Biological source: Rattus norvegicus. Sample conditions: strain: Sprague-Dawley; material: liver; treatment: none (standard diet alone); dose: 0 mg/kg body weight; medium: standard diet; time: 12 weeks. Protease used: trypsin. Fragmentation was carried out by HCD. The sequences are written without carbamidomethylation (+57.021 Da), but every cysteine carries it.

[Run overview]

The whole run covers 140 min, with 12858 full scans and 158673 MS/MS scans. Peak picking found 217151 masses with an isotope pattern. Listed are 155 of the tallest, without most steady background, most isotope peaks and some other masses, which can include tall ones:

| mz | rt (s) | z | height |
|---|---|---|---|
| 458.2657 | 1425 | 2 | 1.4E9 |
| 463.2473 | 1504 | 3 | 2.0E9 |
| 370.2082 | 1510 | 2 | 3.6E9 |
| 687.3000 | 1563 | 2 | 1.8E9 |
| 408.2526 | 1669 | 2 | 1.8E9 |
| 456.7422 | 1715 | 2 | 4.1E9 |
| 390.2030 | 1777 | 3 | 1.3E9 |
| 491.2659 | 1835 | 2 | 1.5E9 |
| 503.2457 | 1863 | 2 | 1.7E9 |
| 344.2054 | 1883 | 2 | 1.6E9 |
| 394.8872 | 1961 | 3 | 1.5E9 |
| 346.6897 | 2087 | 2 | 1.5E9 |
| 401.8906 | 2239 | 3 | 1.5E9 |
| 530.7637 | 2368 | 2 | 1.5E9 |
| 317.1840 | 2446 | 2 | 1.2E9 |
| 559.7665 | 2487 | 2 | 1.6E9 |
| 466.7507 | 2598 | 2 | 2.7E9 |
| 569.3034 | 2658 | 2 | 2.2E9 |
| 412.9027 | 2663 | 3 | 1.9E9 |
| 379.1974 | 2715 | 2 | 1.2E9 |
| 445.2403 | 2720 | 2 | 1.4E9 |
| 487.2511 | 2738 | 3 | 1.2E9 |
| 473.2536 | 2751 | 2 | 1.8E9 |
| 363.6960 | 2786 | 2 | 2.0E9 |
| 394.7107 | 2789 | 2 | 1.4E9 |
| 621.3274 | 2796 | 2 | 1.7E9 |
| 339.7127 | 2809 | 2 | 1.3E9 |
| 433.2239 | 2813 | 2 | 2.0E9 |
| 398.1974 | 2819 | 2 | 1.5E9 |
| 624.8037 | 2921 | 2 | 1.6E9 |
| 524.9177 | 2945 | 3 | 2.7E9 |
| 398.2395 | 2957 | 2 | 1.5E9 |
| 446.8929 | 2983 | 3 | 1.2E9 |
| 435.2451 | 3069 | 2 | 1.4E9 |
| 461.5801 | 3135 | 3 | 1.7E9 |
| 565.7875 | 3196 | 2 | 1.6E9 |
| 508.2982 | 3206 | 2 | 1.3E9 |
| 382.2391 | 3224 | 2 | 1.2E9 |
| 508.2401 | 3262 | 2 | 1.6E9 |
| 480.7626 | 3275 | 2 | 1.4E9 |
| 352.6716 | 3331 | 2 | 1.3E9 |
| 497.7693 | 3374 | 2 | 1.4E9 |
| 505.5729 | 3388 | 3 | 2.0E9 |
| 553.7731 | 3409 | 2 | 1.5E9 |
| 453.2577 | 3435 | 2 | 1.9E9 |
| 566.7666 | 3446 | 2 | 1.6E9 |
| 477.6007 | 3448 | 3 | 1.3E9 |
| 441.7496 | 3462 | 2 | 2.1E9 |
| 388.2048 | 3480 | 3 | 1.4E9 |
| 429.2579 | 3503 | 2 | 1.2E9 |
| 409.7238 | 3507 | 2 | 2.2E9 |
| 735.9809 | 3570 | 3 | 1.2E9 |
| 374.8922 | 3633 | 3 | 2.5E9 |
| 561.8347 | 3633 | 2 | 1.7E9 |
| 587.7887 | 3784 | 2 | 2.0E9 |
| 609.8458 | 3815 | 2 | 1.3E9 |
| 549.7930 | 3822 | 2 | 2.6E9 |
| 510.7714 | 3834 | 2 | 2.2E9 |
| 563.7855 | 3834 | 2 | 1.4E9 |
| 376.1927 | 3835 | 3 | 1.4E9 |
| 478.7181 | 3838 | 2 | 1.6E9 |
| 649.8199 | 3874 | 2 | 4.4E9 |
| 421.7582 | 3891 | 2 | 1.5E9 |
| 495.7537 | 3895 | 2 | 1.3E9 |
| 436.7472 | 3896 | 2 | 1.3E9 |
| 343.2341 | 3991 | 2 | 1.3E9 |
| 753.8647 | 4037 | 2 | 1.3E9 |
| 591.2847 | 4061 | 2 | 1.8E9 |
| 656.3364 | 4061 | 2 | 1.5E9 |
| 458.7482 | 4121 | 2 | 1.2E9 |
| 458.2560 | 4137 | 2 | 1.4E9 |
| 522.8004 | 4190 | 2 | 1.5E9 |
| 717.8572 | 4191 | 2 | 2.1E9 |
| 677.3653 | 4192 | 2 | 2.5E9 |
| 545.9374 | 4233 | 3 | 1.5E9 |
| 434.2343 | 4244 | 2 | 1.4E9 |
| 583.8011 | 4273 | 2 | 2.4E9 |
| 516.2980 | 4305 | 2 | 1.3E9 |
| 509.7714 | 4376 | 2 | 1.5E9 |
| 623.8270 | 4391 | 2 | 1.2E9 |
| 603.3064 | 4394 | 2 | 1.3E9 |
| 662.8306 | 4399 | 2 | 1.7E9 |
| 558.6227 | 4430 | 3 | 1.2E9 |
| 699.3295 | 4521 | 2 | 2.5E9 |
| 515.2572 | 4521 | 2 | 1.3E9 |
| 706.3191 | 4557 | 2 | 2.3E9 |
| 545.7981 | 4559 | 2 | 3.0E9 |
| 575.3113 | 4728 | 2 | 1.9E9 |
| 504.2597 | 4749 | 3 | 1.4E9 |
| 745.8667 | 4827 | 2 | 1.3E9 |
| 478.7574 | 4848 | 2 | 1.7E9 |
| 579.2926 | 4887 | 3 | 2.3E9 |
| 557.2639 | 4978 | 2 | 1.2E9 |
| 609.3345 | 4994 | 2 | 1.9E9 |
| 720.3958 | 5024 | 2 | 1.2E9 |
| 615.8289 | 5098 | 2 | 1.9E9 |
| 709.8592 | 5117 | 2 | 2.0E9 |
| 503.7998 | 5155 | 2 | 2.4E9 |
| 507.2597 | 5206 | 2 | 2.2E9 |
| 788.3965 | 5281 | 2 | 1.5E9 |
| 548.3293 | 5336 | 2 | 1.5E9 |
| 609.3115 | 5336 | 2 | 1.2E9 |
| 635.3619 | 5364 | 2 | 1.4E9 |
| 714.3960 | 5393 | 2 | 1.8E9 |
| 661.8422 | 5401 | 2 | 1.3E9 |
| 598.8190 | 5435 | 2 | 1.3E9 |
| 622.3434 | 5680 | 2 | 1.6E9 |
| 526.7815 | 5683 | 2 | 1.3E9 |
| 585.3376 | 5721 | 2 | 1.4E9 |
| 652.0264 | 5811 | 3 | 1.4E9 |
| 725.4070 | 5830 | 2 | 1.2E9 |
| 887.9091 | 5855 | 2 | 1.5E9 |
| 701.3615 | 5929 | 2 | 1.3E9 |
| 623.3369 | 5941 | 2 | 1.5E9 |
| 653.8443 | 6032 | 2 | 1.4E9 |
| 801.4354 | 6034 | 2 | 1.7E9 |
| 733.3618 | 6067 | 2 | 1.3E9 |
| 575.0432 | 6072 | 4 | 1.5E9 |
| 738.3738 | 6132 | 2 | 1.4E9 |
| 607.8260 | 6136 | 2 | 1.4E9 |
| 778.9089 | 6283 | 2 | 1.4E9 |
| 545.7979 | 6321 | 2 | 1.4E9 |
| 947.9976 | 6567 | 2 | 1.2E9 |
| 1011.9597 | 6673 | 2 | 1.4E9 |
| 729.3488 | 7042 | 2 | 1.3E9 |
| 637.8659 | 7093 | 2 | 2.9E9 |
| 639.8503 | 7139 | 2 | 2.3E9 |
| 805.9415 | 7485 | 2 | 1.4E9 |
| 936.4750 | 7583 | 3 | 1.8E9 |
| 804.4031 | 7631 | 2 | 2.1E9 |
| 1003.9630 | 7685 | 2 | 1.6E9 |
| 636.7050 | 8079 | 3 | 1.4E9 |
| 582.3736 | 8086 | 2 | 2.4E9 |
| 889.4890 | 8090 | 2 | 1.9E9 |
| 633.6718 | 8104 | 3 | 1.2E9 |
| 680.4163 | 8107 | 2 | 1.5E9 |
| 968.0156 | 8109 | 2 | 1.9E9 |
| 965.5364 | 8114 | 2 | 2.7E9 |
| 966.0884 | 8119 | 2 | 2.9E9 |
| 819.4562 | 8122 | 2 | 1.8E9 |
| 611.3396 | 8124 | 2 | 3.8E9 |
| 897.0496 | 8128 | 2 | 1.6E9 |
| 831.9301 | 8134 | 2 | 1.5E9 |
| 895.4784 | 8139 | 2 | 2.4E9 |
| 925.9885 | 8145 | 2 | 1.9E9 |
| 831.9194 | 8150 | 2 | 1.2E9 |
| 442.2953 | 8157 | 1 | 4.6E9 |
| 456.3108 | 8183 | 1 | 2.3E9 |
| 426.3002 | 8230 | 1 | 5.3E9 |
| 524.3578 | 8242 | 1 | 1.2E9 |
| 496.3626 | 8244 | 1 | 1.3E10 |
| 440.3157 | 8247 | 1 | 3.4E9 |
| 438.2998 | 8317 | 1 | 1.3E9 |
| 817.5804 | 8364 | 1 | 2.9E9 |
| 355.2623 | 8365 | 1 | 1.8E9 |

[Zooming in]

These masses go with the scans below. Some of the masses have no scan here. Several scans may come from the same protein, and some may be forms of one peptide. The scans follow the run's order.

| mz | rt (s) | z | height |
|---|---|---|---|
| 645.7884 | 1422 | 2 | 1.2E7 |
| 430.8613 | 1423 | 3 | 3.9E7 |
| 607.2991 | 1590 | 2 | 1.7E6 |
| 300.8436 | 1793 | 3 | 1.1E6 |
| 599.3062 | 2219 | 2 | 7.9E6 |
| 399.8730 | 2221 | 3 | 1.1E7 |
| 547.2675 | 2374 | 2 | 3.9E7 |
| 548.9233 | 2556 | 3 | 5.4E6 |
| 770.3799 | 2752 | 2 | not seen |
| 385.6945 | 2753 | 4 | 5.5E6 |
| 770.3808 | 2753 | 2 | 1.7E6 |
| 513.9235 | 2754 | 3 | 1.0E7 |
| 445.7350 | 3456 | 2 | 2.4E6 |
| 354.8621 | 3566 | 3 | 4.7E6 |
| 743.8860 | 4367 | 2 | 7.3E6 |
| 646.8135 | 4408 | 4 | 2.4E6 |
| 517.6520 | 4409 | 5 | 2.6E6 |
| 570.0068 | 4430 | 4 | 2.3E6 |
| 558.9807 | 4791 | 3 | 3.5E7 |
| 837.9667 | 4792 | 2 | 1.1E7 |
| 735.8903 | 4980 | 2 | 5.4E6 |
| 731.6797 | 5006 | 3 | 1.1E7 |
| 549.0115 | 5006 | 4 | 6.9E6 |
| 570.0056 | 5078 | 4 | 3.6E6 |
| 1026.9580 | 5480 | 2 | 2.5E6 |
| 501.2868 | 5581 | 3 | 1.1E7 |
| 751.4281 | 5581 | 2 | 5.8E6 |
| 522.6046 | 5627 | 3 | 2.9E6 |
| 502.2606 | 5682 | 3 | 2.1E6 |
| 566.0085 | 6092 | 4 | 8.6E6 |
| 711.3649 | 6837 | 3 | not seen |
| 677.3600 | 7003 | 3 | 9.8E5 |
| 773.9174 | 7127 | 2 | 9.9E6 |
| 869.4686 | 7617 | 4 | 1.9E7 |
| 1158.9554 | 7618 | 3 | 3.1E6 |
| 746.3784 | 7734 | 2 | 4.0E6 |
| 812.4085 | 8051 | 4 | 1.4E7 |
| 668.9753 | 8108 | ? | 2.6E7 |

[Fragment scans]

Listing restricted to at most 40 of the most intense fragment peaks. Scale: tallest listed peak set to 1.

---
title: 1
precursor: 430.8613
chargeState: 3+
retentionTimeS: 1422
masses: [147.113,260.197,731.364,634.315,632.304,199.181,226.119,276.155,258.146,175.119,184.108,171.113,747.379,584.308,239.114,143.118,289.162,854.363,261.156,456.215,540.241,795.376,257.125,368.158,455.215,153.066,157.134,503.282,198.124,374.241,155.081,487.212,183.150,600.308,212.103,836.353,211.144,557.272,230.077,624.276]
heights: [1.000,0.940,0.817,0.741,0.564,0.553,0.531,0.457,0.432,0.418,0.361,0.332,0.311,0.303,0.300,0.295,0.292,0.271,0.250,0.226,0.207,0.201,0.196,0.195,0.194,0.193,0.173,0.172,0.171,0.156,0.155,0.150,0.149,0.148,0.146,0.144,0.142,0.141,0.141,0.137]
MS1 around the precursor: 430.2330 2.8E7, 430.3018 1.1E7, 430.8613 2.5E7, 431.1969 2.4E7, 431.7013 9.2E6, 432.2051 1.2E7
Fragment annotation: y2 at 257.125; y4 at 487.212; y5 at 624.276; y7 at 854.363; y9++ at 540.241; b2 at 212.103; y2-H2O at 239.114; y3-H2O at 368.158; y7-H2O at 836.353; a2 at 184.108
Candidate: NPPQTEHTEHT
Estimated probability: 99%
Could also be: none close
Protein: Carboxylesterase 1C (Ces1c, P10959)

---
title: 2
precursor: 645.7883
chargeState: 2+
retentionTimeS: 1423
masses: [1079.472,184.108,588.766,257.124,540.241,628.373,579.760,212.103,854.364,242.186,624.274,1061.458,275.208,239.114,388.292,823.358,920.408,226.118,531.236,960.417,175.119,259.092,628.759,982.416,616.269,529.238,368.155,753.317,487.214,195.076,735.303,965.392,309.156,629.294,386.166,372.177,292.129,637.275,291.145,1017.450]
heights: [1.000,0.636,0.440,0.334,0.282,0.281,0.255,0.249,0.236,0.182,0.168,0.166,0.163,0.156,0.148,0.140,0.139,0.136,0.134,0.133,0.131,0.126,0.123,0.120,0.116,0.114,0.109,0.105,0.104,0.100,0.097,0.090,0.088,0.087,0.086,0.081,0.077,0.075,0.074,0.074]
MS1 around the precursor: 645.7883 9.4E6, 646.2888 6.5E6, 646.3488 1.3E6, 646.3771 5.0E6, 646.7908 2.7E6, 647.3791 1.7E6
Same neutral mass as scan 1, at another charge and at about the same time. Recurring here: that scan's b2, y2, y4, y5, y7 and y9++.
Fragment annotation: y2 at 257.124; y3 at 386.166; y4 at 487.214; y5 at 624.274; y6 at 753.317; y7 at 854.364; y8 at 982.416; y9 at 1079.472; y9++ at 540.241; y10++ at 588.766; b2 at 212.103; b3 at 309.156; y2-H2O at 239.114; y3-H2O at 368.155; y6-H2O at 735.303; y8-NH3 at 965.392; y9-H2O at 1061.458; y9-H2O++ at 531.236; y10-H2O++ at 579.760; b2-NH3 at 195.076; b3-H2O at 291.145; b3-NH3 at 292.129; a2 at 184.108; prec-NH3++ at 637.275; PQ internal at 226.118
Candidate: NPPQTEHTEHT
Estimated probability: 99%
Could also be: none close
Protein: Carboxylesterase 1C (Ces1c, P10959)

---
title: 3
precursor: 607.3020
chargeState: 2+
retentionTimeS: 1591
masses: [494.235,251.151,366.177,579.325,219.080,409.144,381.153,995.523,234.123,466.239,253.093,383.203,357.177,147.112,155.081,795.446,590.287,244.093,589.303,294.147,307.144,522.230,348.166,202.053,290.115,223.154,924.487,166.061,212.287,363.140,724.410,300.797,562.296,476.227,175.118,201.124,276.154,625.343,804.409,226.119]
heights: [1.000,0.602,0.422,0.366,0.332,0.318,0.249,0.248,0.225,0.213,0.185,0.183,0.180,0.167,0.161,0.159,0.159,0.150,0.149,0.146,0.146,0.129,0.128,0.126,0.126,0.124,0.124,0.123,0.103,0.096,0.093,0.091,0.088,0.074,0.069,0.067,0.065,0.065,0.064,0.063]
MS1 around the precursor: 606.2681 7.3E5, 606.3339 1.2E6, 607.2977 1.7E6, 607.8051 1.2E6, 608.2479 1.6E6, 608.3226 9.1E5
Fragment annotation: y1 at 147.112; y5 at 625.343; y6 at 724.410; y7 at 795.446; y8 at 924.487; y9 at 995.523; b2 at 219.080; b3 at 290.115; b2-CH4SO at 155.081; b3-CH4SO at 226.119
Candidate: AM[+15.9949]AEAVQNHVK
Estimated probability: 99%
Could also be: none close
Protein: Thioredoxin reductase 2, mitochondrial (Txnrd2, Q9Z0J5)

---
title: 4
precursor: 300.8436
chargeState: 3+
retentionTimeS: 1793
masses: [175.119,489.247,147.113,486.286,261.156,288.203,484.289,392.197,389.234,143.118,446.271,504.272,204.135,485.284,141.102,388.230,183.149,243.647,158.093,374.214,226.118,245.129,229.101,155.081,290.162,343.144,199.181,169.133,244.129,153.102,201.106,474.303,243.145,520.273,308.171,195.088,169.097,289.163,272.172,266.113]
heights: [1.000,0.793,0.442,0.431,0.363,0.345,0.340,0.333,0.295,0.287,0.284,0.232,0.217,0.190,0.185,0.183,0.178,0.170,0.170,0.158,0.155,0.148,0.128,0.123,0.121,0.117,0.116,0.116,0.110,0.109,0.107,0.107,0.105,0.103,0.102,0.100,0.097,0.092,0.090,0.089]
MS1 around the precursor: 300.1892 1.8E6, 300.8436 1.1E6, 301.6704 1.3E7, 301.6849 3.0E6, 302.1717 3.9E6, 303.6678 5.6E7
Fragment annotation: y1 at 175.119; y4 at 520.273; y1-NH3 at 158.093; b2-H2O at 153.102; a2 at 143.118
Candidate: GLIPAHHR
Estimated probability: 90%
Could also be: none close
Protein: Nicotinamide-nucleotide adenylyltransferase (Nmnat1, A0A8I6ANE3)

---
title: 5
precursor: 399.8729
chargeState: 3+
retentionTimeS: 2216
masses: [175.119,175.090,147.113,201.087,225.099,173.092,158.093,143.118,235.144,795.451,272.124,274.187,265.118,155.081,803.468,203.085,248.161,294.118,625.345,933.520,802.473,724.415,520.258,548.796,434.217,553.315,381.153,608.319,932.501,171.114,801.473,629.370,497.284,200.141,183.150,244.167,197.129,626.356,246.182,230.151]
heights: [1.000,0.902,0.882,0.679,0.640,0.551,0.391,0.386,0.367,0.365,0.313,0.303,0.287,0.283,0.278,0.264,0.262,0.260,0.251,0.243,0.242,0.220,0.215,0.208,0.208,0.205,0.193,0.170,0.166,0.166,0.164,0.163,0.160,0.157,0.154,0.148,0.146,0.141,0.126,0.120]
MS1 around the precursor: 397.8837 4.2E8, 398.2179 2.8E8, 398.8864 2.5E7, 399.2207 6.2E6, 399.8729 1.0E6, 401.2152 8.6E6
Compared with scan 3, the neutral mass is about 15.99 Da lighter. Recurring here: scan 3's y1, y5, y6 and y7. Shifted by that mass: scan 3's b2 to 203.085.
Fragment annotation: y1 at 147.113; y2 at 246.182; y4 at 497.284; y5 at 625.345; y6 at 724.415; y7 at 795.451; b2 at 203.085; y5-NH3 at 608.319; a2 at 175.090; AEA internal at 272.124
Candidate: AMAEAVQNHVK
Estimated probability: 99%
Could also be: none close
Protein: Thioredoxin reductase 2, mitochondrial (Txnrd2, Q9Z0J5)

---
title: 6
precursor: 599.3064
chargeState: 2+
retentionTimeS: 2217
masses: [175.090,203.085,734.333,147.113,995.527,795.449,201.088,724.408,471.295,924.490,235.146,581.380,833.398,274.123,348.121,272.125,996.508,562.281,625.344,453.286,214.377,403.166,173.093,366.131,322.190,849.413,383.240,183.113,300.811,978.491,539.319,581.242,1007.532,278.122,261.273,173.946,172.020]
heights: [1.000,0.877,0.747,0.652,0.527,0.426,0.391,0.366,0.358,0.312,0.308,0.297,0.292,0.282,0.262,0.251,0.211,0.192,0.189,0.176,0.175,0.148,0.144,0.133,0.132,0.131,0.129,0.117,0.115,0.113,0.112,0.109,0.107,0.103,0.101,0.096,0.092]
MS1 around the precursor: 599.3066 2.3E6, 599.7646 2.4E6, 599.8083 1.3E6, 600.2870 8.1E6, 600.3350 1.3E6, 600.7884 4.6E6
The same neutral mass as scan 5, in a different charge state and at about the same time. Shared peaks include that scan's b2, y1, y5, y6 and y7.
Fragment annotation: y1 at 147.113; y3 at 383.240; y5 at 625.344; y6 at 724.408; y7 at 795.449; y8 at 924.490; y9 at 995.527; b2 at 203.085; b3 at 274.123; b4 at 403.166; a2 at 175.090; AE-CO internal at 173.093; AE internal at 201.088; AEA internal at 272.125
Candidate: AMAEAVQNHVK
Estimated probability: 99%
Could also be: none close
Protein: Thioredoxin reductase 2, mitochondrial (Txnrd2, Q9Z0J5)

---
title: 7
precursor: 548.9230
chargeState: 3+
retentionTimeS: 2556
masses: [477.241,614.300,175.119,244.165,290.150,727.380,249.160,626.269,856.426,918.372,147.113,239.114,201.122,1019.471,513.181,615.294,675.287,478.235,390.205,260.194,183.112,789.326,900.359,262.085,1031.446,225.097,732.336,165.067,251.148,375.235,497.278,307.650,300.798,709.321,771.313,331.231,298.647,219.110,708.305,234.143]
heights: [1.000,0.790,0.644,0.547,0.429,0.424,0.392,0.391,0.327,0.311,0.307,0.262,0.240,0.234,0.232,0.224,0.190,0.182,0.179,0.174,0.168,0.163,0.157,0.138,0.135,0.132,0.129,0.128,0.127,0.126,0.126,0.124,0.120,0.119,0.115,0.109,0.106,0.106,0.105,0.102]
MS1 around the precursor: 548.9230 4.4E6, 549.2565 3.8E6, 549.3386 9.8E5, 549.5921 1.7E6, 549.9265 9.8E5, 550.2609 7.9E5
Fragment annotation: y1 at 175.119; y3 at 390.205; y4 at 477.241; y5 at 614.300; y5++ at 307.650; y6 at 727.380; y7 at 856.426; y8 at 1019.471; b2 at 239.114; b4 at 513.181; b5 at 626.269; b6 at 789.326; b7 at 918.372; b8 at 1031.446; y5-H2O++ at 298.647; y10-NH3++ at 615.294; b6-H2O at 771.313; b7-H2O at 900.359; HS internal at 225.097; LH internal at 251.148; TC internal at 262.085
Candidate: HTCNLYELHSSQR
Estimated probability: 99%
Could also be: none close
Protein: Transmembrane protein 82 (Tmem82, A0ABK0L370)

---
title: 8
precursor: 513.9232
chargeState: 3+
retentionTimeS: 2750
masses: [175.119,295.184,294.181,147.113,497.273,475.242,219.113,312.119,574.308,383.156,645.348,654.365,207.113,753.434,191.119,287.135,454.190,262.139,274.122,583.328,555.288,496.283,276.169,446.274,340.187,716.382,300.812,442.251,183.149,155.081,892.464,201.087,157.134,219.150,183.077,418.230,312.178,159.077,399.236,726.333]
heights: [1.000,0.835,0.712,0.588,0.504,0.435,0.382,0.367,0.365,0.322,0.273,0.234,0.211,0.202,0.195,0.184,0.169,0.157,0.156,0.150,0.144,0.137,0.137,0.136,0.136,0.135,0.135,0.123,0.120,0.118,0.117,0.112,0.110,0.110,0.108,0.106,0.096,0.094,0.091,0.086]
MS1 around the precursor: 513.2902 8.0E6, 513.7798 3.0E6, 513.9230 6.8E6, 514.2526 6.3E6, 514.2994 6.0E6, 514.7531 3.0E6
Fragment annotation: y1 at 147.113; y2 at 262.139; y4 at 418.230; y5 at 555.288; y6 at 654.365; y8 at 892.464; b2 at 159.077
Candidate: ASFVNEHTVHGVDK
Estimated probability: 90%
Could also be: none close
Protein: Thioredoxin reductase 2, mitochondrial (Txnrd2, Q9Z0J5)

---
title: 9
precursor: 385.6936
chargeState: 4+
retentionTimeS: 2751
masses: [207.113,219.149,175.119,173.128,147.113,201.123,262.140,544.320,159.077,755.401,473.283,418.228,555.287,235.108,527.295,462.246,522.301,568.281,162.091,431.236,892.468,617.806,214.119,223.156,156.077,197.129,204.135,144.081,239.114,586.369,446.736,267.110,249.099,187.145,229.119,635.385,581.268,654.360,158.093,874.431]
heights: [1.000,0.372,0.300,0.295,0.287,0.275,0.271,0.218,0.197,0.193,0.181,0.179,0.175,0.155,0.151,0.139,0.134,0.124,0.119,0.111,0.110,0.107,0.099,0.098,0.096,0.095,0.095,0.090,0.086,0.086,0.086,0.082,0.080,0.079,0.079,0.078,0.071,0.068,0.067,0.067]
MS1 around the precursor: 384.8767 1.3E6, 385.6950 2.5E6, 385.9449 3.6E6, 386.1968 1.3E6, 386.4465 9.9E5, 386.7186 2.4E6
The same neutral mass as scan 8, at another charge and at about the same time. The peaks in common include that scan's b2, y1, y2, y4, y5, y6 and y8.
Fragment annotation: y1 at 147.113; y2 at 262.140; y4 at 418.228; y5 at 555.287; y6 at 654.360; y7 at 755.401; y8 at 892.468; y8++ at 446.736; y10++ at 568.281; y11++ at 617.806; b2 at 159.077; b11-H2O++ at 581.268
Candidate: ASFVNEHTVHGVDK
Estimated probability: 99%
Could also be: none close
Protein: Thioredoxin reductase 2, mitochondrial (Txnrd2, Q9Z0J5)

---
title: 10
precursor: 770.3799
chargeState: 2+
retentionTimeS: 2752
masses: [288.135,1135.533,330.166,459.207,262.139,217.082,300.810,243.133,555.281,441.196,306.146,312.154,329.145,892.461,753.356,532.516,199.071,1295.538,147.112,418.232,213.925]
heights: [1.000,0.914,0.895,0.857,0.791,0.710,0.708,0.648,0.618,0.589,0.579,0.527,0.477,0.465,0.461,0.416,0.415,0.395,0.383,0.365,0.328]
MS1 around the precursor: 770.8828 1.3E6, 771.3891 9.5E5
Same neutral mass as scan 9, at another charge and at about the same time. Recurring here: that scan's y1, y2, y4, y5 and y8.
Fragment annotation: y1 at 147.112; y2 at 262.139; y4 at 418.232; y5 at 555.281; y8 at 892.461; y10 at 1135.533; b3 at 306.146; b3-H2O at 288.135
Candidate: ASFVNEHTVHGVDK
Estimated probability: 99%
Could also be: none close
Protein: Thioredoxin reductase 2, mitochondrial (Txnrd2, Q9Z0J5)

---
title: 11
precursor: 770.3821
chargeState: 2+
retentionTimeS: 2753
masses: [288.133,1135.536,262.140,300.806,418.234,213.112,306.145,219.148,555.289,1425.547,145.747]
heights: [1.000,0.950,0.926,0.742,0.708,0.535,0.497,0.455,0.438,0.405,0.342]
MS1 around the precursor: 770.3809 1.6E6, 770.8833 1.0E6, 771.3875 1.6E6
The same neutral mass as scan 8, at another charge and at about the same time. Recurring here: that scan's y2, y4 and y5.
Fragment annotation: y2 at 262.140; y4 at 418.234; y5 at 555.289; b3 at 306.145; b3-H2O at 288.133
Candidate: ASFVNEHTVHGVDK
Estimated probability: 90%
Could also be: none close
Protein: Thioredoxin reductase 2, mitochondrial (Txnrd2, Q9Z0J5)

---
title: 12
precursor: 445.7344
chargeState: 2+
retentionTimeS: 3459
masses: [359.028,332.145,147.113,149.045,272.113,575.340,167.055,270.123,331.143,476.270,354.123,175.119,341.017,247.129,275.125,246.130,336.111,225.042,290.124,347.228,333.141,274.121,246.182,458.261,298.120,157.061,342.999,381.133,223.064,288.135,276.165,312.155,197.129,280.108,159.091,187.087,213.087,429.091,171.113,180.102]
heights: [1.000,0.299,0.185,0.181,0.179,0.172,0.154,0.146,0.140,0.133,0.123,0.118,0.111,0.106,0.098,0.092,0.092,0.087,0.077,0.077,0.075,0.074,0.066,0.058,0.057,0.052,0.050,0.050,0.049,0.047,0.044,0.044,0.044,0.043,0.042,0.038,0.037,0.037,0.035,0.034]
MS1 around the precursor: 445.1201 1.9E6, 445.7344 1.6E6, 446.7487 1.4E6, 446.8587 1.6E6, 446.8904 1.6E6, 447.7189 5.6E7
Fragment annotation: y1 at 147.113; y2 at 246.182; y3 at 347.228; y4 at 476.270; y5 at 575.340; y4-H2O at 458.261; b2-H2O at 298.120; a2 at 288.135; immonium W at 159.091
Candidate: EWVETVK
Estimated probability: 95%
Could also be: none close
Protein: Nicotinamide-nucleotide adenylyltransferase (Nmnat1, A0A8I6ANE3)

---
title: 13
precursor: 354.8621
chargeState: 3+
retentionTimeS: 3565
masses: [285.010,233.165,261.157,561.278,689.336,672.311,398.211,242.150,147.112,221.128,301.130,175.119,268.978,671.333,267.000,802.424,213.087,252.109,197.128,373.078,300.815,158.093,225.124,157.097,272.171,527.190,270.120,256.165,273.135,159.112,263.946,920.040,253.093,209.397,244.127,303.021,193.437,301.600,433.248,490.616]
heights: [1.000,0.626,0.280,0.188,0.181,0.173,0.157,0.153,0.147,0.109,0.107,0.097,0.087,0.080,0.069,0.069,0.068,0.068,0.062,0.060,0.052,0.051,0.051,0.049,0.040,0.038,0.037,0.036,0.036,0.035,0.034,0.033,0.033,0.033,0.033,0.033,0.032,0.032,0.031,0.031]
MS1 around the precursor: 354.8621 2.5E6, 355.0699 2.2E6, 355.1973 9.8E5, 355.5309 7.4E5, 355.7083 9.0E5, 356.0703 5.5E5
Fragment annotation: y1 at 147.112; y3 at 398.211; y4 at 561.278; y5 at 689.336; b2 at 261.157; b6 at 802.424; y2-NH3 at 244.127; y5-NH3 at 672.311; a2 at 233.165; LQ internal at 242.150; HN internal at 252.109; YH-CO internal at 273.135; YH internal at 301.130
Candidate: LFLQYHNK
Estimated probability: 99%
Could also be: none close
Protein: Haloacid dehalogenase like hydrolase domain containing 5 (Hdhd5, D3ZQB6)

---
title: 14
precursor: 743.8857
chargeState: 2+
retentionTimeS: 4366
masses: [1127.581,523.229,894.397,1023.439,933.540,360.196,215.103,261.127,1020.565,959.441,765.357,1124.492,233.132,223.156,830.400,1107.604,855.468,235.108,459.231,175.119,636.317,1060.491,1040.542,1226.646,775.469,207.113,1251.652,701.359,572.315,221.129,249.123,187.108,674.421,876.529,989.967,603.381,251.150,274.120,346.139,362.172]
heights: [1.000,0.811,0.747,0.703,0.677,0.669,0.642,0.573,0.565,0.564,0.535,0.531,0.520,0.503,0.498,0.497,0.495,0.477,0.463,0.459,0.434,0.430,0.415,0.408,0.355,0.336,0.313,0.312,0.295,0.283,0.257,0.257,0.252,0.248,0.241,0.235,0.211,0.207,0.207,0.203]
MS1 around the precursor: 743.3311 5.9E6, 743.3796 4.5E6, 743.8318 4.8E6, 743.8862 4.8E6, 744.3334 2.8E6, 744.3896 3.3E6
Fragment annotation: y1 at 175.119; y5 at 603.381; y6 at 674.421; y7 at 775.469; y9 at 933.540; y10 at 1020.565; y11 at 1107.604; y13 at 1251.652; b2 at 235.108; b3-H2O at 274.120; a2 at 207.113
Candidate: FSGSSSGTTATLTIR as its M+1 isotope
Estimated probability: 90%
Could also be: none close
Likely interfering peptide: VDFTEEEISNM[+15.9949]R (2+), giving b2 at 215.103; b3 at 362.172; y4 at 523.229; y5 at 636.317; y6 at 765.357; y7 at 894.397; y8 at 1023.439; y9 at 1124.492

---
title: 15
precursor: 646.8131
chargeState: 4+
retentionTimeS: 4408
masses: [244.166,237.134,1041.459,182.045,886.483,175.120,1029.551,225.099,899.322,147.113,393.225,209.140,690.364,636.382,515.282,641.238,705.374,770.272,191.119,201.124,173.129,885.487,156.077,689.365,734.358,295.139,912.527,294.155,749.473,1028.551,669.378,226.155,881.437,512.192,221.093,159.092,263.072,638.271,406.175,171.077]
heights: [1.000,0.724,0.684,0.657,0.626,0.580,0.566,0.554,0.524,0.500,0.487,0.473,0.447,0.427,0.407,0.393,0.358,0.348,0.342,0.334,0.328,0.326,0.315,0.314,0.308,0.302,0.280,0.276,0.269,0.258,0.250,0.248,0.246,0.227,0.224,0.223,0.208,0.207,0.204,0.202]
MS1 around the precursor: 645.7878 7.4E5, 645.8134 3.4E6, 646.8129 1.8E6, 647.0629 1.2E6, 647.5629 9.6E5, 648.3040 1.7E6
Fragment annotation: y1 at 147.113; y2 at 244.166; y6 at 636.382; y7 at 749.473; y8 at 912.527; b2 at 237.134; b4 at 512.192; b5 at 641.238; b6 at 770.272; b7 at 899.322; y2-H2O at 226.155; a2 at 209.140; GVH internal at 294.155; GVHV internal at 393.225
Candidate: HVCDEEEVEGHHTIYIGVHVPK
Estimated probability: 90%
Could also be: none close
Protein: Electrogenic sodium bicarbonate cotransporter 1 (Slc4a4, Q9JI66)

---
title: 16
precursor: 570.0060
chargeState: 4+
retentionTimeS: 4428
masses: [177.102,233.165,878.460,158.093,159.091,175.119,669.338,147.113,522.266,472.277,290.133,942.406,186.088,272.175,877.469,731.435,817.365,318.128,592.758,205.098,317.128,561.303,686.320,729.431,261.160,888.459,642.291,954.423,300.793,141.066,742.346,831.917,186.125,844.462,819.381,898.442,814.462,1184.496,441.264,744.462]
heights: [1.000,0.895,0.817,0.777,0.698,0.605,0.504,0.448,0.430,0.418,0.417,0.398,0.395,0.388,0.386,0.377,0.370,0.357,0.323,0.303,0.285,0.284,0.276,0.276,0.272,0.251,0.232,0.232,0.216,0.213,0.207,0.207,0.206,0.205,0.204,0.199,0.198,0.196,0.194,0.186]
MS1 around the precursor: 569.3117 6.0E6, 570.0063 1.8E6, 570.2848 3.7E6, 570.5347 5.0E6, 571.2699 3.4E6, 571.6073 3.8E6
Fragment annotation: y1 at 175.119; y6 at 686.320; y7 at 817.365; y8 at 954.423; y10 at 1184.496; y10++ at 592.758; y11++ at 642.291; y13++ at 742.346; b2 at 205.098; y1-NH3 at 158.093; a2 at 177.102
Candidate: GFDQQM[+15.9949]ASLVTEHMESHGTR
Estimated probability: 90%
Could also be: none close
Protein: Thioredoxin reductase 2, mitochondrial (Txnrd2, Q9Z0J5)

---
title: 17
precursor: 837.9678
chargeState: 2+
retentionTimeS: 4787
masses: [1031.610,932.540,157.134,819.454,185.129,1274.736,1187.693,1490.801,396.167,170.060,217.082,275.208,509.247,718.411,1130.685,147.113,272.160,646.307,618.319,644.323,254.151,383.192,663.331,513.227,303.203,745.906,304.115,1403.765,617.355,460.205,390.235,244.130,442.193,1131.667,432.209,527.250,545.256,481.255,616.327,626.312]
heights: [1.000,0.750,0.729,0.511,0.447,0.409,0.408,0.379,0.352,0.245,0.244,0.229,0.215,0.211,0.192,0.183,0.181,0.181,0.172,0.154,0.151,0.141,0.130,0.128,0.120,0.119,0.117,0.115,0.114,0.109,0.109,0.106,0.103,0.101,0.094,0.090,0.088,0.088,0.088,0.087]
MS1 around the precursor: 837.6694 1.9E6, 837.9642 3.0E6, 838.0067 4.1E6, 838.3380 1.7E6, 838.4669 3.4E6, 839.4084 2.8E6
Fragment annotation: y1 at 147.113; y2 at 275.208; y3 at 390.235; y5 at 617.355; y6 at 718.411; y7 at 819.454; y8 at 932.540; y9 at 1031.610; y10 at 1130.685; y11 at 1187.693; y12 at 1274.736; y13 at 1403.765; y14 at 1490.801; y14++ at 745.906; b2 at 185.129; b3 at 272.160; b6 at 545.256; b7 at 644.323; b3-H2O at 254.151; b4-H2O at 383.192; b6-H2O at 527.250; b7-H2O at 626.312; a2 at 157.134; a7 at 616.327; SE internal at 217.082; DK internal at 244.130; SES internal at 304.115
Candidate: AISESGVVLTTNLDKK
Estimated probability: 99%
Could also be: none close
Protein: Carboxylesterase 1C (Ces1c, P10959)

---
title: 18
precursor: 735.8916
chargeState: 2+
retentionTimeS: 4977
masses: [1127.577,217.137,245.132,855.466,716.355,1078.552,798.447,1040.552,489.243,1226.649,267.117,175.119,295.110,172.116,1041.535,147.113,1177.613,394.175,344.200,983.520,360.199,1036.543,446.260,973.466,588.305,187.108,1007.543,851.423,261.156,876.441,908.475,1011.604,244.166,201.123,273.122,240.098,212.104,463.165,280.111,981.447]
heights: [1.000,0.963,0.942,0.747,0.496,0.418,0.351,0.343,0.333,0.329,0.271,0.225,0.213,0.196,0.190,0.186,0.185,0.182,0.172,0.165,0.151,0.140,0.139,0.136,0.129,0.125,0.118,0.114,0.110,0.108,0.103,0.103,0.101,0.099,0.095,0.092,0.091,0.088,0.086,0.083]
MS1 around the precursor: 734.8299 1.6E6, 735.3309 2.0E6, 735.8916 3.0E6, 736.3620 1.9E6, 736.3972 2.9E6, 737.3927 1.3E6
Fragment annotation: y1 at 175.119; y3 at 360.199; y4 at 489.243; y5 at 588.305; y7 at 798.447; y8 at 855.466; y9 at 983.520; y10 at 1040.552; y11 at 1127.577; y12 at 1226.649; b2 at 245.132; b3 at 344.200; a2 at 217.137; VS internal at 187.108; SGQ internal at 273.122
Candidate: MLVSGQGPLVENAR
Estimated probability: 99%
Could also be: none close
Protein: Haloacid dehalogenase like hydrolase domain containing 5 (Hdhd5, D3ZQB6)

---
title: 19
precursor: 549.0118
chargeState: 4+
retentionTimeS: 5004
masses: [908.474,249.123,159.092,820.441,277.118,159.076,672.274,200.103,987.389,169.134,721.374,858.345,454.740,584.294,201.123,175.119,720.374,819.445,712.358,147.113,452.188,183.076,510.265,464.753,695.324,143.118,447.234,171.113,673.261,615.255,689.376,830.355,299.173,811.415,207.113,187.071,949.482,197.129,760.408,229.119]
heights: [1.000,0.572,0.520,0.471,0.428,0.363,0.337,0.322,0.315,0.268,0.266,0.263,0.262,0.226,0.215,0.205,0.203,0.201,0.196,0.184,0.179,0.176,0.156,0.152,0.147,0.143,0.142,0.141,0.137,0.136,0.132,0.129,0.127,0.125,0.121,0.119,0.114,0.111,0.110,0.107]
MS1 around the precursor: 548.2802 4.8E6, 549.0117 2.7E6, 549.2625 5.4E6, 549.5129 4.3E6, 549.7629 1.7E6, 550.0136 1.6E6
Fragment annotation: y1 at 147.113; y3 at 447.234; y4 at 584.294; y5 at 712.358; y6 at 811.415; y7 at 908.474; y7++ at 454.740; b2 at 187.071; b4 at 452.188; b5 at 615.255; b6 at 672.274; b7 at 858.345; b8 at 987.389; y5-NH3 at 695.324; a2 at 159.076; a7 at 830.355; VA-CO internal at 143.118; PV-CO internal at 169.134; VA internal at 171.113; PV internal at 197.129; AQ internal at 200.103; EV-CO internal at 201.123; EV internal at 229.119; VAQ internal at 299.173; immonium W at 159.092
Candidate: DAQHYGWEVAQPVQHNWK
Estimated probability: 99%
Could also be: none close
Protein: Thioredoxin reductase 2, mitochondrial (Txnrd2, Q9Z0J5)

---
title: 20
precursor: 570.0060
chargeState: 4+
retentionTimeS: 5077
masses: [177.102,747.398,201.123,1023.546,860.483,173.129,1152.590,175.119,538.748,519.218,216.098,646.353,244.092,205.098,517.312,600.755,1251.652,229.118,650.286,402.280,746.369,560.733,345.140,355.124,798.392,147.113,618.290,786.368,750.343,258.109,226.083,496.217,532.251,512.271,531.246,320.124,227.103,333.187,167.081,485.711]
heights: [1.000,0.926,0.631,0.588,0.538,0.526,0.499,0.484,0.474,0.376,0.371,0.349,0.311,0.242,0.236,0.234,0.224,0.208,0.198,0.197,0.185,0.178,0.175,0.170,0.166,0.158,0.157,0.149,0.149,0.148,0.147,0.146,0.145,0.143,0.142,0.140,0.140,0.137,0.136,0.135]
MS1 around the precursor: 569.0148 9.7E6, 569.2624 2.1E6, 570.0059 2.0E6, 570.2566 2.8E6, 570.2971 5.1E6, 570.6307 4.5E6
Fragment annotation: y1 at 175.119; y3 at 333.187; y8++ at 485.711; y10++ at 600.755; y11++ at 650.286; y13++ at 750.343; b2 at 205.098; b3 at 320.124; y11-CH4SO++ at 618.290; a2 at 177.102; FDQQ internal at 519.218
Candidate: GFDQQMASLVTEHM[+15.9949]ESHGTR
Estimated probability: 90%
Could also be: none close
Protein: Thioredoxin reductase 2, mitochondrial (Txnrd2, Q9Z0J5)
Likely interfering peptide: LSQEVEYLTEDVKR (3+), giving b2 at 201.123; y3 at 402.280; y5 at 646.353; y6 at 747.398; y7 at 860.483; y8 at 1023.546; y9 at 1152.590; y10 at 1251.652

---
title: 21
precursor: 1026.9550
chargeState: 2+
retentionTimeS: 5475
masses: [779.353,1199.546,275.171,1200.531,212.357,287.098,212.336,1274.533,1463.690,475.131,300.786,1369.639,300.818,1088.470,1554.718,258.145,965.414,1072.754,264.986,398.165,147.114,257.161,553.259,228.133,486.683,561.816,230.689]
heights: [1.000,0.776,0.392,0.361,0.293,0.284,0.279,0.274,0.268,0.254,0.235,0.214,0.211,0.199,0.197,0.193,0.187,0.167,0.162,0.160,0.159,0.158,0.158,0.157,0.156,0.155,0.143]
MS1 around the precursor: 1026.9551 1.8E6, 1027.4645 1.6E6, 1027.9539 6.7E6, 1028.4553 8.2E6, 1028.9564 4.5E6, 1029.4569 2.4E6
Fragment annotation: y1 at 147.114; y2 at 275.171; y4 at 553.259; y6 at 779.353; y9 at 1199.546; y11 at 1369.639; b3 at 287.098; b11 at 1088.470; y2-H2O at 257.161; y2-NH3 at 258.145; PNGE internal at 398.165
Candidate: N[+0.9840]GNPNGEGLPHWPEYDQK
Estimated probability: 80%
Could also be: NGN[+0.9840]PNGEGLPHWPEYDQK [5%]; something unlisted [15%]
Too few site-determining ions to place the modification firmly.
Protein: a variant or close relative of Carboxylesterase 1C (Ces1c, P10959)

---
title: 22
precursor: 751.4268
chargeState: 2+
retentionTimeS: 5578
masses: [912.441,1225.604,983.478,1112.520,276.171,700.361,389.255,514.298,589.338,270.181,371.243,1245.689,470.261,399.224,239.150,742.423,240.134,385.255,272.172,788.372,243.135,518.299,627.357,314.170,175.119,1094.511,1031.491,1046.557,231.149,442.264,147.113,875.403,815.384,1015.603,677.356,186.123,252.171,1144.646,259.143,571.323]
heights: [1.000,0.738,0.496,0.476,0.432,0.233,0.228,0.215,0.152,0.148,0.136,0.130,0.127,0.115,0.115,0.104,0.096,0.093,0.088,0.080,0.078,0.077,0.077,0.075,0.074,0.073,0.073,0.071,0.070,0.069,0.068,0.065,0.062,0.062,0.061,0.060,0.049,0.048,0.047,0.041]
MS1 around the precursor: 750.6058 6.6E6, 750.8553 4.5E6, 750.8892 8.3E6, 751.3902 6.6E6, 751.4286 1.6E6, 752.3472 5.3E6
Fragment annotation: y1 at 147.113; y9 at 1015.603; y10 at 1144.646; y11 at 1245.689; b2-H2O at 239.150; b2-NH3 at 240.134; prec-H2O++ at 742.423
Candidate: QKTEAELLELTVK
Estimated probability: 90%
Could also be: none close
Protein: Carboxylesterase 1C (Ces1c, P10959)
Likely interfering peptide: FKLEAPDADELPR (2+), giving y1 at 175.119; y2 at 272.172; b2 at 276.171; y3 at 385.255; b3 at 389.255; y4 at 514.298; b4 at 518.299; b5 at 589.338; y6 at 700.361; y7 at 815.384; y8 at 912.441; y9 at 983.478; y10 at 1112.520; y11 at 1225.604

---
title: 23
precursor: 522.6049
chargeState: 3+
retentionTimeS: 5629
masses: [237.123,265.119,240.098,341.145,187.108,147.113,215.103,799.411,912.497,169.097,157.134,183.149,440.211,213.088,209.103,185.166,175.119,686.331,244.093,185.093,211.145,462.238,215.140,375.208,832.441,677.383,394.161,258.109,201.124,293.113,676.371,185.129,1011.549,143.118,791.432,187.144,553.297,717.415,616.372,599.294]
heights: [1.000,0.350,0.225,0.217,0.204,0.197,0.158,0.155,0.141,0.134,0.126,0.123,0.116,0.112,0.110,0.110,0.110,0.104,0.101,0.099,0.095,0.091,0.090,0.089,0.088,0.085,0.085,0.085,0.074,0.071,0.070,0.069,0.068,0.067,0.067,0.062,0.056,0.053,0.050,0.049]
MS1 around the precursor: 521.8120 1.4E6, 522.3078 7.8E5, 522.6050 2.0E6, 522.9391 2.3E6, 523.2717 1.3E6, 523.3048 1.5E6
Fragment annotation: y1 at 147.113; y3 at 375.208; y4 at 462.238; y5 at 599.294; y6 at 686.331; y7 at 799.411; y8 at 912.497; b2 at 215.103; a2 at 187.108; PDQ internal at 341.145; PDQV internal at 440.211; PDQVI internal at 553.297
Candidate: VDPDQVILSHSPMK
Estimated probability: 99%
Could also be: none close
Protein: Haloacid dehalogenase like hydrolase domain containing 5 (Hdhd5, D3ZQB6)

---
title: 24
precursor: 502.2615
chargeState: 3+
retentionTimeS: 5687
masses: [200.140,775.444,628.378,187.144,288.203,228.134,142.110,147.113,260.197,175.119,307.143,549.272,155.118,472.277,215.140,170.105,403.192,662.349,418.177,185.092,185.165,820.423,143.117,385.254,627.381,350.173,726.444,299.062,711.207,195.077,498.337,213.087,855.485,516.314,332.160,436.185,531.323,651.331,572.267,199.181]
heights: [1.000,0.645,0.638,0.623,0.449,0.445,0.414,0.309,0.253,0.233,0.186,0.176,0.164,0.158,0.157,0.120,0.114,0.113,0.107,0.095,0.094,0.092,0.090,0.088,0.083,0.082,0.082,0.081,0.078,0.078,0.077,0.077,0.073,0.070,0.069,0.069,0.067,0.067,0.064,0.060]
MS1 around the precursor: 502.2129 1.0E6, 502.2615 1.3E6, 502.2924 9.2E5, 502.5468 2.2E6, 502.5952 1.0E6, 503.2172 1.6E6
Fragment annotation: y1 at 147.113; y2 at 307.143; y3 at 436.185; y4 at 549.272; y5 at 662.349; y7 at 820.423; b5 at 572.267; y3-H2O at 418.177
Candidate: DKAQELSALLECK
Estimated probability: 90%
Could also be: none close
Protein: Haloacid dehalogenase like hydrolase domain containing 5 (Hdhd5, D3ZQB6)

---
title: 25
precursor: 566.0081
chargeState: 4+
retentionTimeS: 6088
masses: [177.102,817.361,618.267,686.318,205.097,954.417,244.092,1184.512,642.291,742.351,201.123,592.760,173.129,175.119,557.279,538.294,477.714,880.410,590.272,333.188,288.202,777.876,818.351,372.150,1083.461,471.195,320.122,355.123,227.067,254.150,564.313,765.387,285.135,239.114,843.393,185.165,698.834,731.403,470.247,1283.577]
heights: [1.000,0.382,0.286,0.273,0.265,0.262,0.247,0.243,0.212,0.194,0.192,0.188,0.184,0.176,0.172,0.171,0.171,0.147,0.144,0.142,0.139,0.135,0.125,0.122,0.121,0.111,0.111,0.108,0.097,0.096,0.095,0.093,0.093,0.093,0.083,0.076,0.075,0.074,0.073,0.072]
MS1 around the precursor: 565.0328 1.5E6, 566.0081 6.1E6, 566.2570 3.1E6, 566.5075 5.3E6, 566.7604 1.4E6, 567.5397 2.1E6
Relative to scan 16, the neutral mass is about 15.99 Da lighter. Shared peaks include scan 16's y1, y6, y7, y8, y10, y10++, y11++ and y13++.
Fragment annotation: y1 at 175.119; y3 at 333.188; y4 at 470.247; y5 at 557.279; y6 at 686.318; y7 at 817.361; y8 at 954.417; y8++ at 477.714; y9 at 1083.461; y10 at 1184.512; y10++ at 592.760; y11 at 1283.577; y11++ at 642.291; y12++ at 698.834; y13++ at 742.351; y14++ at 777.876; y15++ at 843.393; b2 at 205.097; b3 at 320.122; a2 at 177.102; SL-CO internal at 173.129; SL internal at 201.123; DQ internal at 244.092; DQQ internal at 372.150
Candidate: GFDQQMASLVTEHMESHGTR
Estimated probability: 99%
Could also be: none close
Protein: Thioredoxin reductase 2, mitochondrial (Txnrd2, Q9Z0J5)

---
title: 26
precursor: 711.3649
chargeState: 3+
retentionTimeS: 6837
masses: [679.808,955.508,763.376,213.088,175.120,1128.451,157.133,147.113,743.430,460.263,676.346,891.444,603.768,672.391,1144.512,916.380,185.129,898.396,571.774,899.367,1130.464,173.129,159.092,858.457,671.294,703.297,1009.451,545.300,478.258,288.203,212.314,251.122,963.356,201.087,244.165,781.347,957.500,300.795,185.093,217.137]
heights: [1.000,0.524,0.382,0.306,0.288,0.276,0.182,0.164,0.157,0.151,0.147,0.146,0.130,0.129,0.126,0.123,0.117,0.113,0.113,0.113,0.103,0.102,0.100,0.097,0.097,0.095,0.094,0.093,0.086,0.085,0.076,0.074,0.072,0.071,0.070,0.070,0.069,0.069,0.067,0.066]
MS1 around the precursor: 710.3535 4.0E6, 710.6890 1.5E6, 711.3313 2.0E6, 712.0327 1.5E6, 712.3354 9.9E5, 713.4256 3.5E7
Fragment annotation: y1 at 147.113; y6 at 672.391; y7 at 743.430; y8 at 858.457; y9 at 955.508; y9++ at 478.258; b2 at 185.129; a2 at 157.133
Candidate: AIETYQEAASLPDAPTDLVK
Estimated probability: 90%
Could also be: none close
Protein: Aspartate-beta-hydroxylase (Asph, A0ABK0M848)

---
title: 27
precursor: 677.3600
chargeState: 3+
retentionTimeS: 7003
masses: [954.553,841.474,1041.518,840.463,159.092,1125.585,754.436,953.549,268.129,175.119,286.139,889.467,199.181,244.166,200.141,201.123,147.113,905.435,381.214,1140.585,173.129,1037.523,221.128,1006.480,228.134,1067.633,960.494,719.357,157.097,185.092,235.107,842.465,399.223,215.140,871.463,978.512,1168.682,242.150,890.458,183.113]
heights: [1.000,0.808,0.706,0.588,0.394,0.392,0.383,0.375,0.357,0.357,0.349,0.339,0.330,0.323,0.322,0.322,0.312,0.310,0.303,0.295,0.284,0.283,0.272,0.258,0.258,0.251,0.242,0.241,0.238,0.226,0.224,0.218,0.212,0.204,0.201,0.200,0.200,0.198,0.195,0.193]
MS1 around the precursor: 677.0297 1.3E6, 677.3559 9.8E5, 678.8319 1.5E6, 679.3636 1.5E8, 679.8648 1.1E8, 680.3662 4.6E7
Fragment annotation: y1 at 147.113; y7 at 719.357; y8 at 905.435; y9 at 1006.480; immonium W at 159.092
Candidate: KLPTN[+0.9840]QLQVTWEDLASGK as its M+1 isotope
Estimated probability: 30%
Could also be: KLPTNQLQ[+0.9840]VTWEDLASGK as its M+1 isotope [15%]; KLPTNQ[+0.9840]LQVTWEDLASGK as its M+1 isotope [10%]; something unlisted [45%]
Protein: Thioredoxin reductase 2, mitochondrial (Txnrd2, Q9Z0J5), if the peptide is right

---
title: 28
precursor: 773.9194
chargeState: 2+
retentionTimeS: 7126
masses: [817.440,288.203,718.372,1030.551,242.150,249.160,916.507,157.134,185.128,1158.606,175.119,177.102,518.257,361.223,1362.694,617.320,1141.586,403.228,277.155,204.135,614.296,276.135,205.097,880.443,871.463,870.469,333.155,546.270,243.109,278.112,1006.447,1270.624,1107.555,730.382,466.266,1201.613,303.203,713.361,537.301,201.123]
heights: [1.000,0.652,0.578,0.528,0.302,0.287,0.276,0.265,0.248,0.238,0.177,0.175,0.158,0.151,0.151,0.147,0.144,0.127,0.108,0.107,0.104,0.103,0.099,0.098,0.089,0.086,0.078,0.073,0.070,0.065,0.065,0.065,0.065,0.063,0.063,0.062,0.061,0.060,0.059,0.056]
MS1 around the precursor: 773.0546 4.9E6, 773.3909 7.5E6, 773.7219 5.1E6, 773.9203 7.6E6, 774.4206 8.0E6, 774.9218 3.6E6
Fragment annotation: y1 at 175.119; y2 at 288.203; y3 at 403.228; y4 at 518.257; y5 at 617.320; y6 at 718.372; y7 at 817.440; y8 at 916.507; y9 at 1030.551; y10 at 1158.606; y12 at 1362.694; b2 at 185.128; b3 at 242.150; b7 at 730.382; y10-NH3 at 1141.586; b6-NH3 at 614.296; b7-NH3 at 713.361; a2 at 157.134; GF-CO internal at 177.102; VT internal at 201.123; GF internal at 205.097; QN internal at 243.109; FQ internal at 276.135; GFQ internal at 333.155
Candidate: ALGFQNVVTVDDLR
Estimated probability: 90%
Could also be: none close
Protein: Haloacid dehalogenase like hydrolase domain containing 5 (Hdhd5, D3ZQB6)

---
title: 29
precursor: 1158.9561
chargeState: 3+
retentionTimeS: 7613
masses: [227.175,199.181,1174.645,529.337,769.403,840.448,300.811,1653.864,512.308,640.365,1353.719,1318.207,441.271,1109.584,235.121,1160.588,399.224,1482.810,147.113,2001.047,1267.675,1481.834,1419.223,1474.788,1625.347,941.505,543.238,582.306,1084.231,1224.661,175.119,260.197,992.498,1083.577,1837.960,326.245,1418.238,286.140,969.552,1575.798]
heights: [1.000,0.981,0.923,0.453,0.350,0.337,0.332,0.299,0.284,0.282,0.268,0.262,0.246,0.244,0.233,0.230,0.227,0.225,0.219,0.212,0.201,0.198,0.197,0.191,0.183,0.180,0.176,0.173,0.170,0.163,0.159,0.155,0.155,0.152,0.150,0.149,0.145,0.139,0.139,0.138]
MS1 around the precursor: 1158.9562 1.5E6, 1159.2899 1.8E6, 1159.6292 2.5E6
Fragment annotation: y1 at 147.113; y2 at 260.197; y5 at 529.337; y9 at 969.552; y14 at 1481.834; y16 at 1653.864; y19 at 2001.047; y22++ at 1174.645; y24++ at 1267.675; y25++ at 1318.207; y26++ at 1353.719; y27++ at 1418.238; b2 at 227.175; b3 at 326.245; b4 at 441.271; b5 at 512.308; b6 at 640.365; b7 at 769.403; b8 at 840.448; b9 at 941.505; b12 at 1224.661; b14 at 1474.788; b11-H2O at 1109.584; a2 at 199.181; PH internal at 235.121; VDA internal at 286.140; IVDA internal at 399.224; PHIYA internal at 582.306
Candidate: IIVDAQEATSVPHIYAIGDVAEGRPELTPTAIK
Estimated probability: 99%
Could also be: none close
Protein: Thioredoxin reductase 2, mitochondrial (Txnrd2, Q9Z0J5)

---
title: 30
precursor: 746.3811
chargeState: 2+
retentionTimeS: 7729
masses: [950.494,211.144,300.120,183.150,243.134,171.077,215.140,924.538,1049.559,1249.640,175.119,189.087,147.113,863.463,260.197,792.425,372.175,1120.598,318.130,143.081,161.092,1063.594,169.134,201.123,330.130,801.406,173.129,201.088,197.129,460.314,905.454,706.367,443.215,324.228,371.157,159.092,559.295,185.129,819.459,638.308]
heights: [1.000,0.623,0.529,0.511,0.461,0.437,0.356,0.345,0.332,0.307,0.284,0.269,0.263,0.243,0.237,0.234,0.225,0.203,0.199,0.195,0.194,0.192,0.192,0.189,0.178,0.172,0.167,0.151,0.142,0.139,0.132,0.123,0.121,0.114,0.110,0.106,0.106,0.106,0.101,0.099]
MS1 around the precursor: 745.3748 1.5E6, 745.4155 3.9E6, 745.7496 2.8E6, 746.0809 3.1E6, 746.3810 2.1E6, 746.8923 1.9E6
Fragment annotation: y1 at 175.119; y6 at 792.425; y7 at 863.463; y8 at 950.494; y9 at 1049.559; y10 at 1120.598; y11 at 1249.640; b2 at 243.134; b3 at 372.175; b4 at 443.215; a2 at 215.140; EEA internal at 330.130
Candidate: IEEAVSAFEELVR
Estimated probability: 90%
Could also be: none close
Protein: Aspartate-beta-hydroxylase (Asph, A0ABK0M848)

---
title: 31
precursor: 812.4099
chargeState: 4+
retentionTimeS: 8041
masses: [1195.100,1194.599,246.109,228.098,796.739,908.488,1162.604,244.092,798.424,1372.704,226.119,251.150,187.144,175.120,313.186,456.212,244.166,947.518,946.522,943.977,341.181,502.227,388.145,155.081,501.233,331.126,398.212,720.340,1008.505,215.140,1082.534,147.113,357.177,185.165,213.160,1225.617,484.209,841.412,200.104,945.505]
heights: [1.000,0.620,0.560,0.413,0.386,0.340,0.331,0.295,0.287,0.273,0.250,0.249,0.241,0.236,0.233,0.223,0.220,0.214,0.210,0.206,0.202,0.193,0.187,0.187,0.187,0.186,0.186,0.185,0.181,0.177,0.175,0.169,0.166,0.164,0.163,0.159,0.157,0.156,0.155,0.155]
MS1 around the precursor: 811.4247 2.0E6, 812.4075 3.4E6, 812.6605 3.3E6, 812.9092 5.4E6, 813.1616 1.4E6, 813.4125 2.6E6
Fragment annotation: y1 at 175.120; y6 at 798.424; y16++ at 943.977; y17++ at 1008.505; y21++ at 1194.599; y21+++ at 796.739; y24++ at 1372.704; b3 at 246.109; y21-CH4SO++ at 1162.604; b3-H2O at 228.098; b4-H2O at 341.181; b9-H2O at 841.412; AAG internal at 200.104; PGA internal at 226.119; SNE internal at 331.126; NEL internal at 357.177; GSNE internal at 388.145; PGAFE internal at 502.227; y21++ isotope at 1195.100
Candidate: SGTIGSNELPGAFEAAGFHLNQHIYSM[+15.9949]IIR
Estimated probability: 60%
Could also be: something unlisted [40%]
Protein: Calpain small subunit 1 (Capns1, Q64537), if the peptide is right

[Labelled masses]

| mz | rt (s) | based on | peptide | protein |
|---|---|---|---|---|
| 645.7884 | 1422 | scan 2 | NPPQTEHTEHT | Ces1c |
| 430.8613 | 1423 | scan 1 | NPPQTEHTEHT | Ces1c |
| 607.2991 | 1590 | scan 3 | AM[+15.9949]AEAVQNHVK | Txnrd2 |
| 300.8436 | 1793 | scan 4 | GLIPAHHR | Nmnat1 |
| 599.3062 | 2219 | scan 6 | AMAEAVQNHVK | Txnrd2 |
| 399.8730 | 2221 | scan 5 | AMAEAVQNHVK | Txnrd2 |
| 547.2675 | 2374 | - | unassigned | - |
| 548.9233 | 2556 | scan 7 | HTCNLYELHSSQR | Tmem82 |
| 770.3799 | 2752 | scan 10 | ASFVNEHTVHGVDK | Txnrd2 |
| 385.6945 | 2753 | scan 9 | ASFVNEHTVHGVDK | Txnrd2 |
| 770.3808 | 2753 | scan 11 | ASFVNEHTVHGVDK | Txnrd2 |
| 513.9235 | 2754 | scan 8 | ASFVNEHTVHGVDK | Txnrd2 |
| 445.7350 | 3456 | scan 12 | EWVETVK | Nmnat1 |
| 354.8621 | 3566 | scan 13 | LFLQYHNK | Hdhd5 |
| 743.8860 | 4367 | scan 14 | FSGSSSGTTATLTIR as its M+1 isotope | - |
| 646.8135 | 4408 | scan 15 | HVCDEEEVEGHHTIYIGVHVPK | Slc4a4 |
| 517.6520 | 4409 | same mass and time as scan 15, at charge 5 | HVCDEEEVEGHHTIYIGVHVPK | Slc4a4 |
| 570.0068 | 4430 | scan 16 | GFDQQM[+15.9949]ASLVTEHMESHGTR | Txnrd2 |
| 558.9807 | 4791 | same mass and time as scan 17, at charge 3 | AISESGVVLTTNLDKK | Ces1c |
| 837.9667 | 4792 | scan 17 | AISESGVVLTTNLDKK | Ces1c |
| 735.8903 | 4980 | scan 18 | MLVSGQGPLVENAR | Hdhd5 |
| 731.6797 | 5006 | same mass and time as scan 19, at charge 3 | DAQHYGWEVAQPVQHNWK | Txnrd2 |
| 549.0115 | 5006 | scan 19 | DAQHYGWEVAQPVQHNWK | Txnrd2 |
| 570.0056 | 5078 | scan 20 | GFDQQMASLVTEHM[+15.9949]ESHGTR | Txnrd2 |
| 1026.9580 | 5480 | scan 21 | N[+0.9840]GNPNGEGLPHWPEYDQK (site uncertain) | a variant or close relative of Ces1c |
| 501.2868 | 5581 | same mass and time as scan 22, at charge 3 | QKTEAELLELTVK | Ces1c |
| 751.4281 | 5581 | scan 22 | QKTEAELLELTVK | Ces1c |
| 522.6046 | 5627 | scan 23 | VDPDQVILSHSPMK | Hdhd5 |
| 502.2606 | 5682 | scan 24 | DKAQELSALLECK | Hdhd5 |
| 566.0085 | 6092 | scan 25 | GFDQQMASLVTEHMESHGTR | Txnrd2 |
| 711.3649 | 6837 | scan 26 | AIETYQEAASLPDAPTDLVK | Asph |
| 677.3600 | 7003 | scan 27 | KLPTN[+0.9840]QLQVTWEDLASGK as its M+1 isotope (only a guess) | Txnrd2, if the peptide is right |
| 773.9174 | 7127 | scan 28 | ALGFQNVVTVDDLR | Hdhd5 |
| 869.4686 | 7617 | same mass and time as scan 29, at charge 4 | IIVDAQEATSVPHIYAIGDVAEGRPELTPTAIK | Txnrd2 |
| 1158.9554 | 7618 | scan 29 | IIVDAQEATSVPHIYAIGDVAEGRPELTPTAIK | Txnrd2 |
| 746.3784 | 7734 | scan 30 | IEEAVSAFEELVR | Asph |
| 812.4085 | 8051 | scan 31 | SGTIGSNELPGAFEAAGFHLNQHIYSM[+15.9949]IIR (uncertain) | Capns1, if the peptide is right |
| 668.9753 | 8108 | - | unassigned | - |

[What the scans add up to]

- Scans 1, 2, 17, 21 and 22: 4 peptides of Carboxylesterase 1C (Ces1c, P10959) or of its close relatives.
- Scans 3, 5, 6, 8, 9, 10, 11, 16, 19, 20, 25 and 29: 5 peptides of Thioredoxin reductase 2, mitochondrial (Txnrd2, Q9Z0J5). These scans cover residues 111-139, 161-174, 257-276 and 343-375 of its 526 residues. Scan 27 may belong here too.
- Scans 4 and 12: 2 peptides of Nicotinamide-nucleotide adenylyltransferase (Nmnat1, A0A8I6ANE3). These scans cover residues 117-124 and 149-155 of its 343 residues.
- Scans 13, 18, 23, 24 and 28: 5 peptides of Haloacid dehalogenase like hydrolase domain containing 5 (Hdhd5, D3ZQB6). These scans cover residues 140-174 and 176-203 of its 422 residues.
- Scans 26 and 30: 2 peptides of Aspartate-beta-hydroxylase (Asph, A0ABK0M848). These scans cover residues 351-363 and 395-414 of its 752 residues.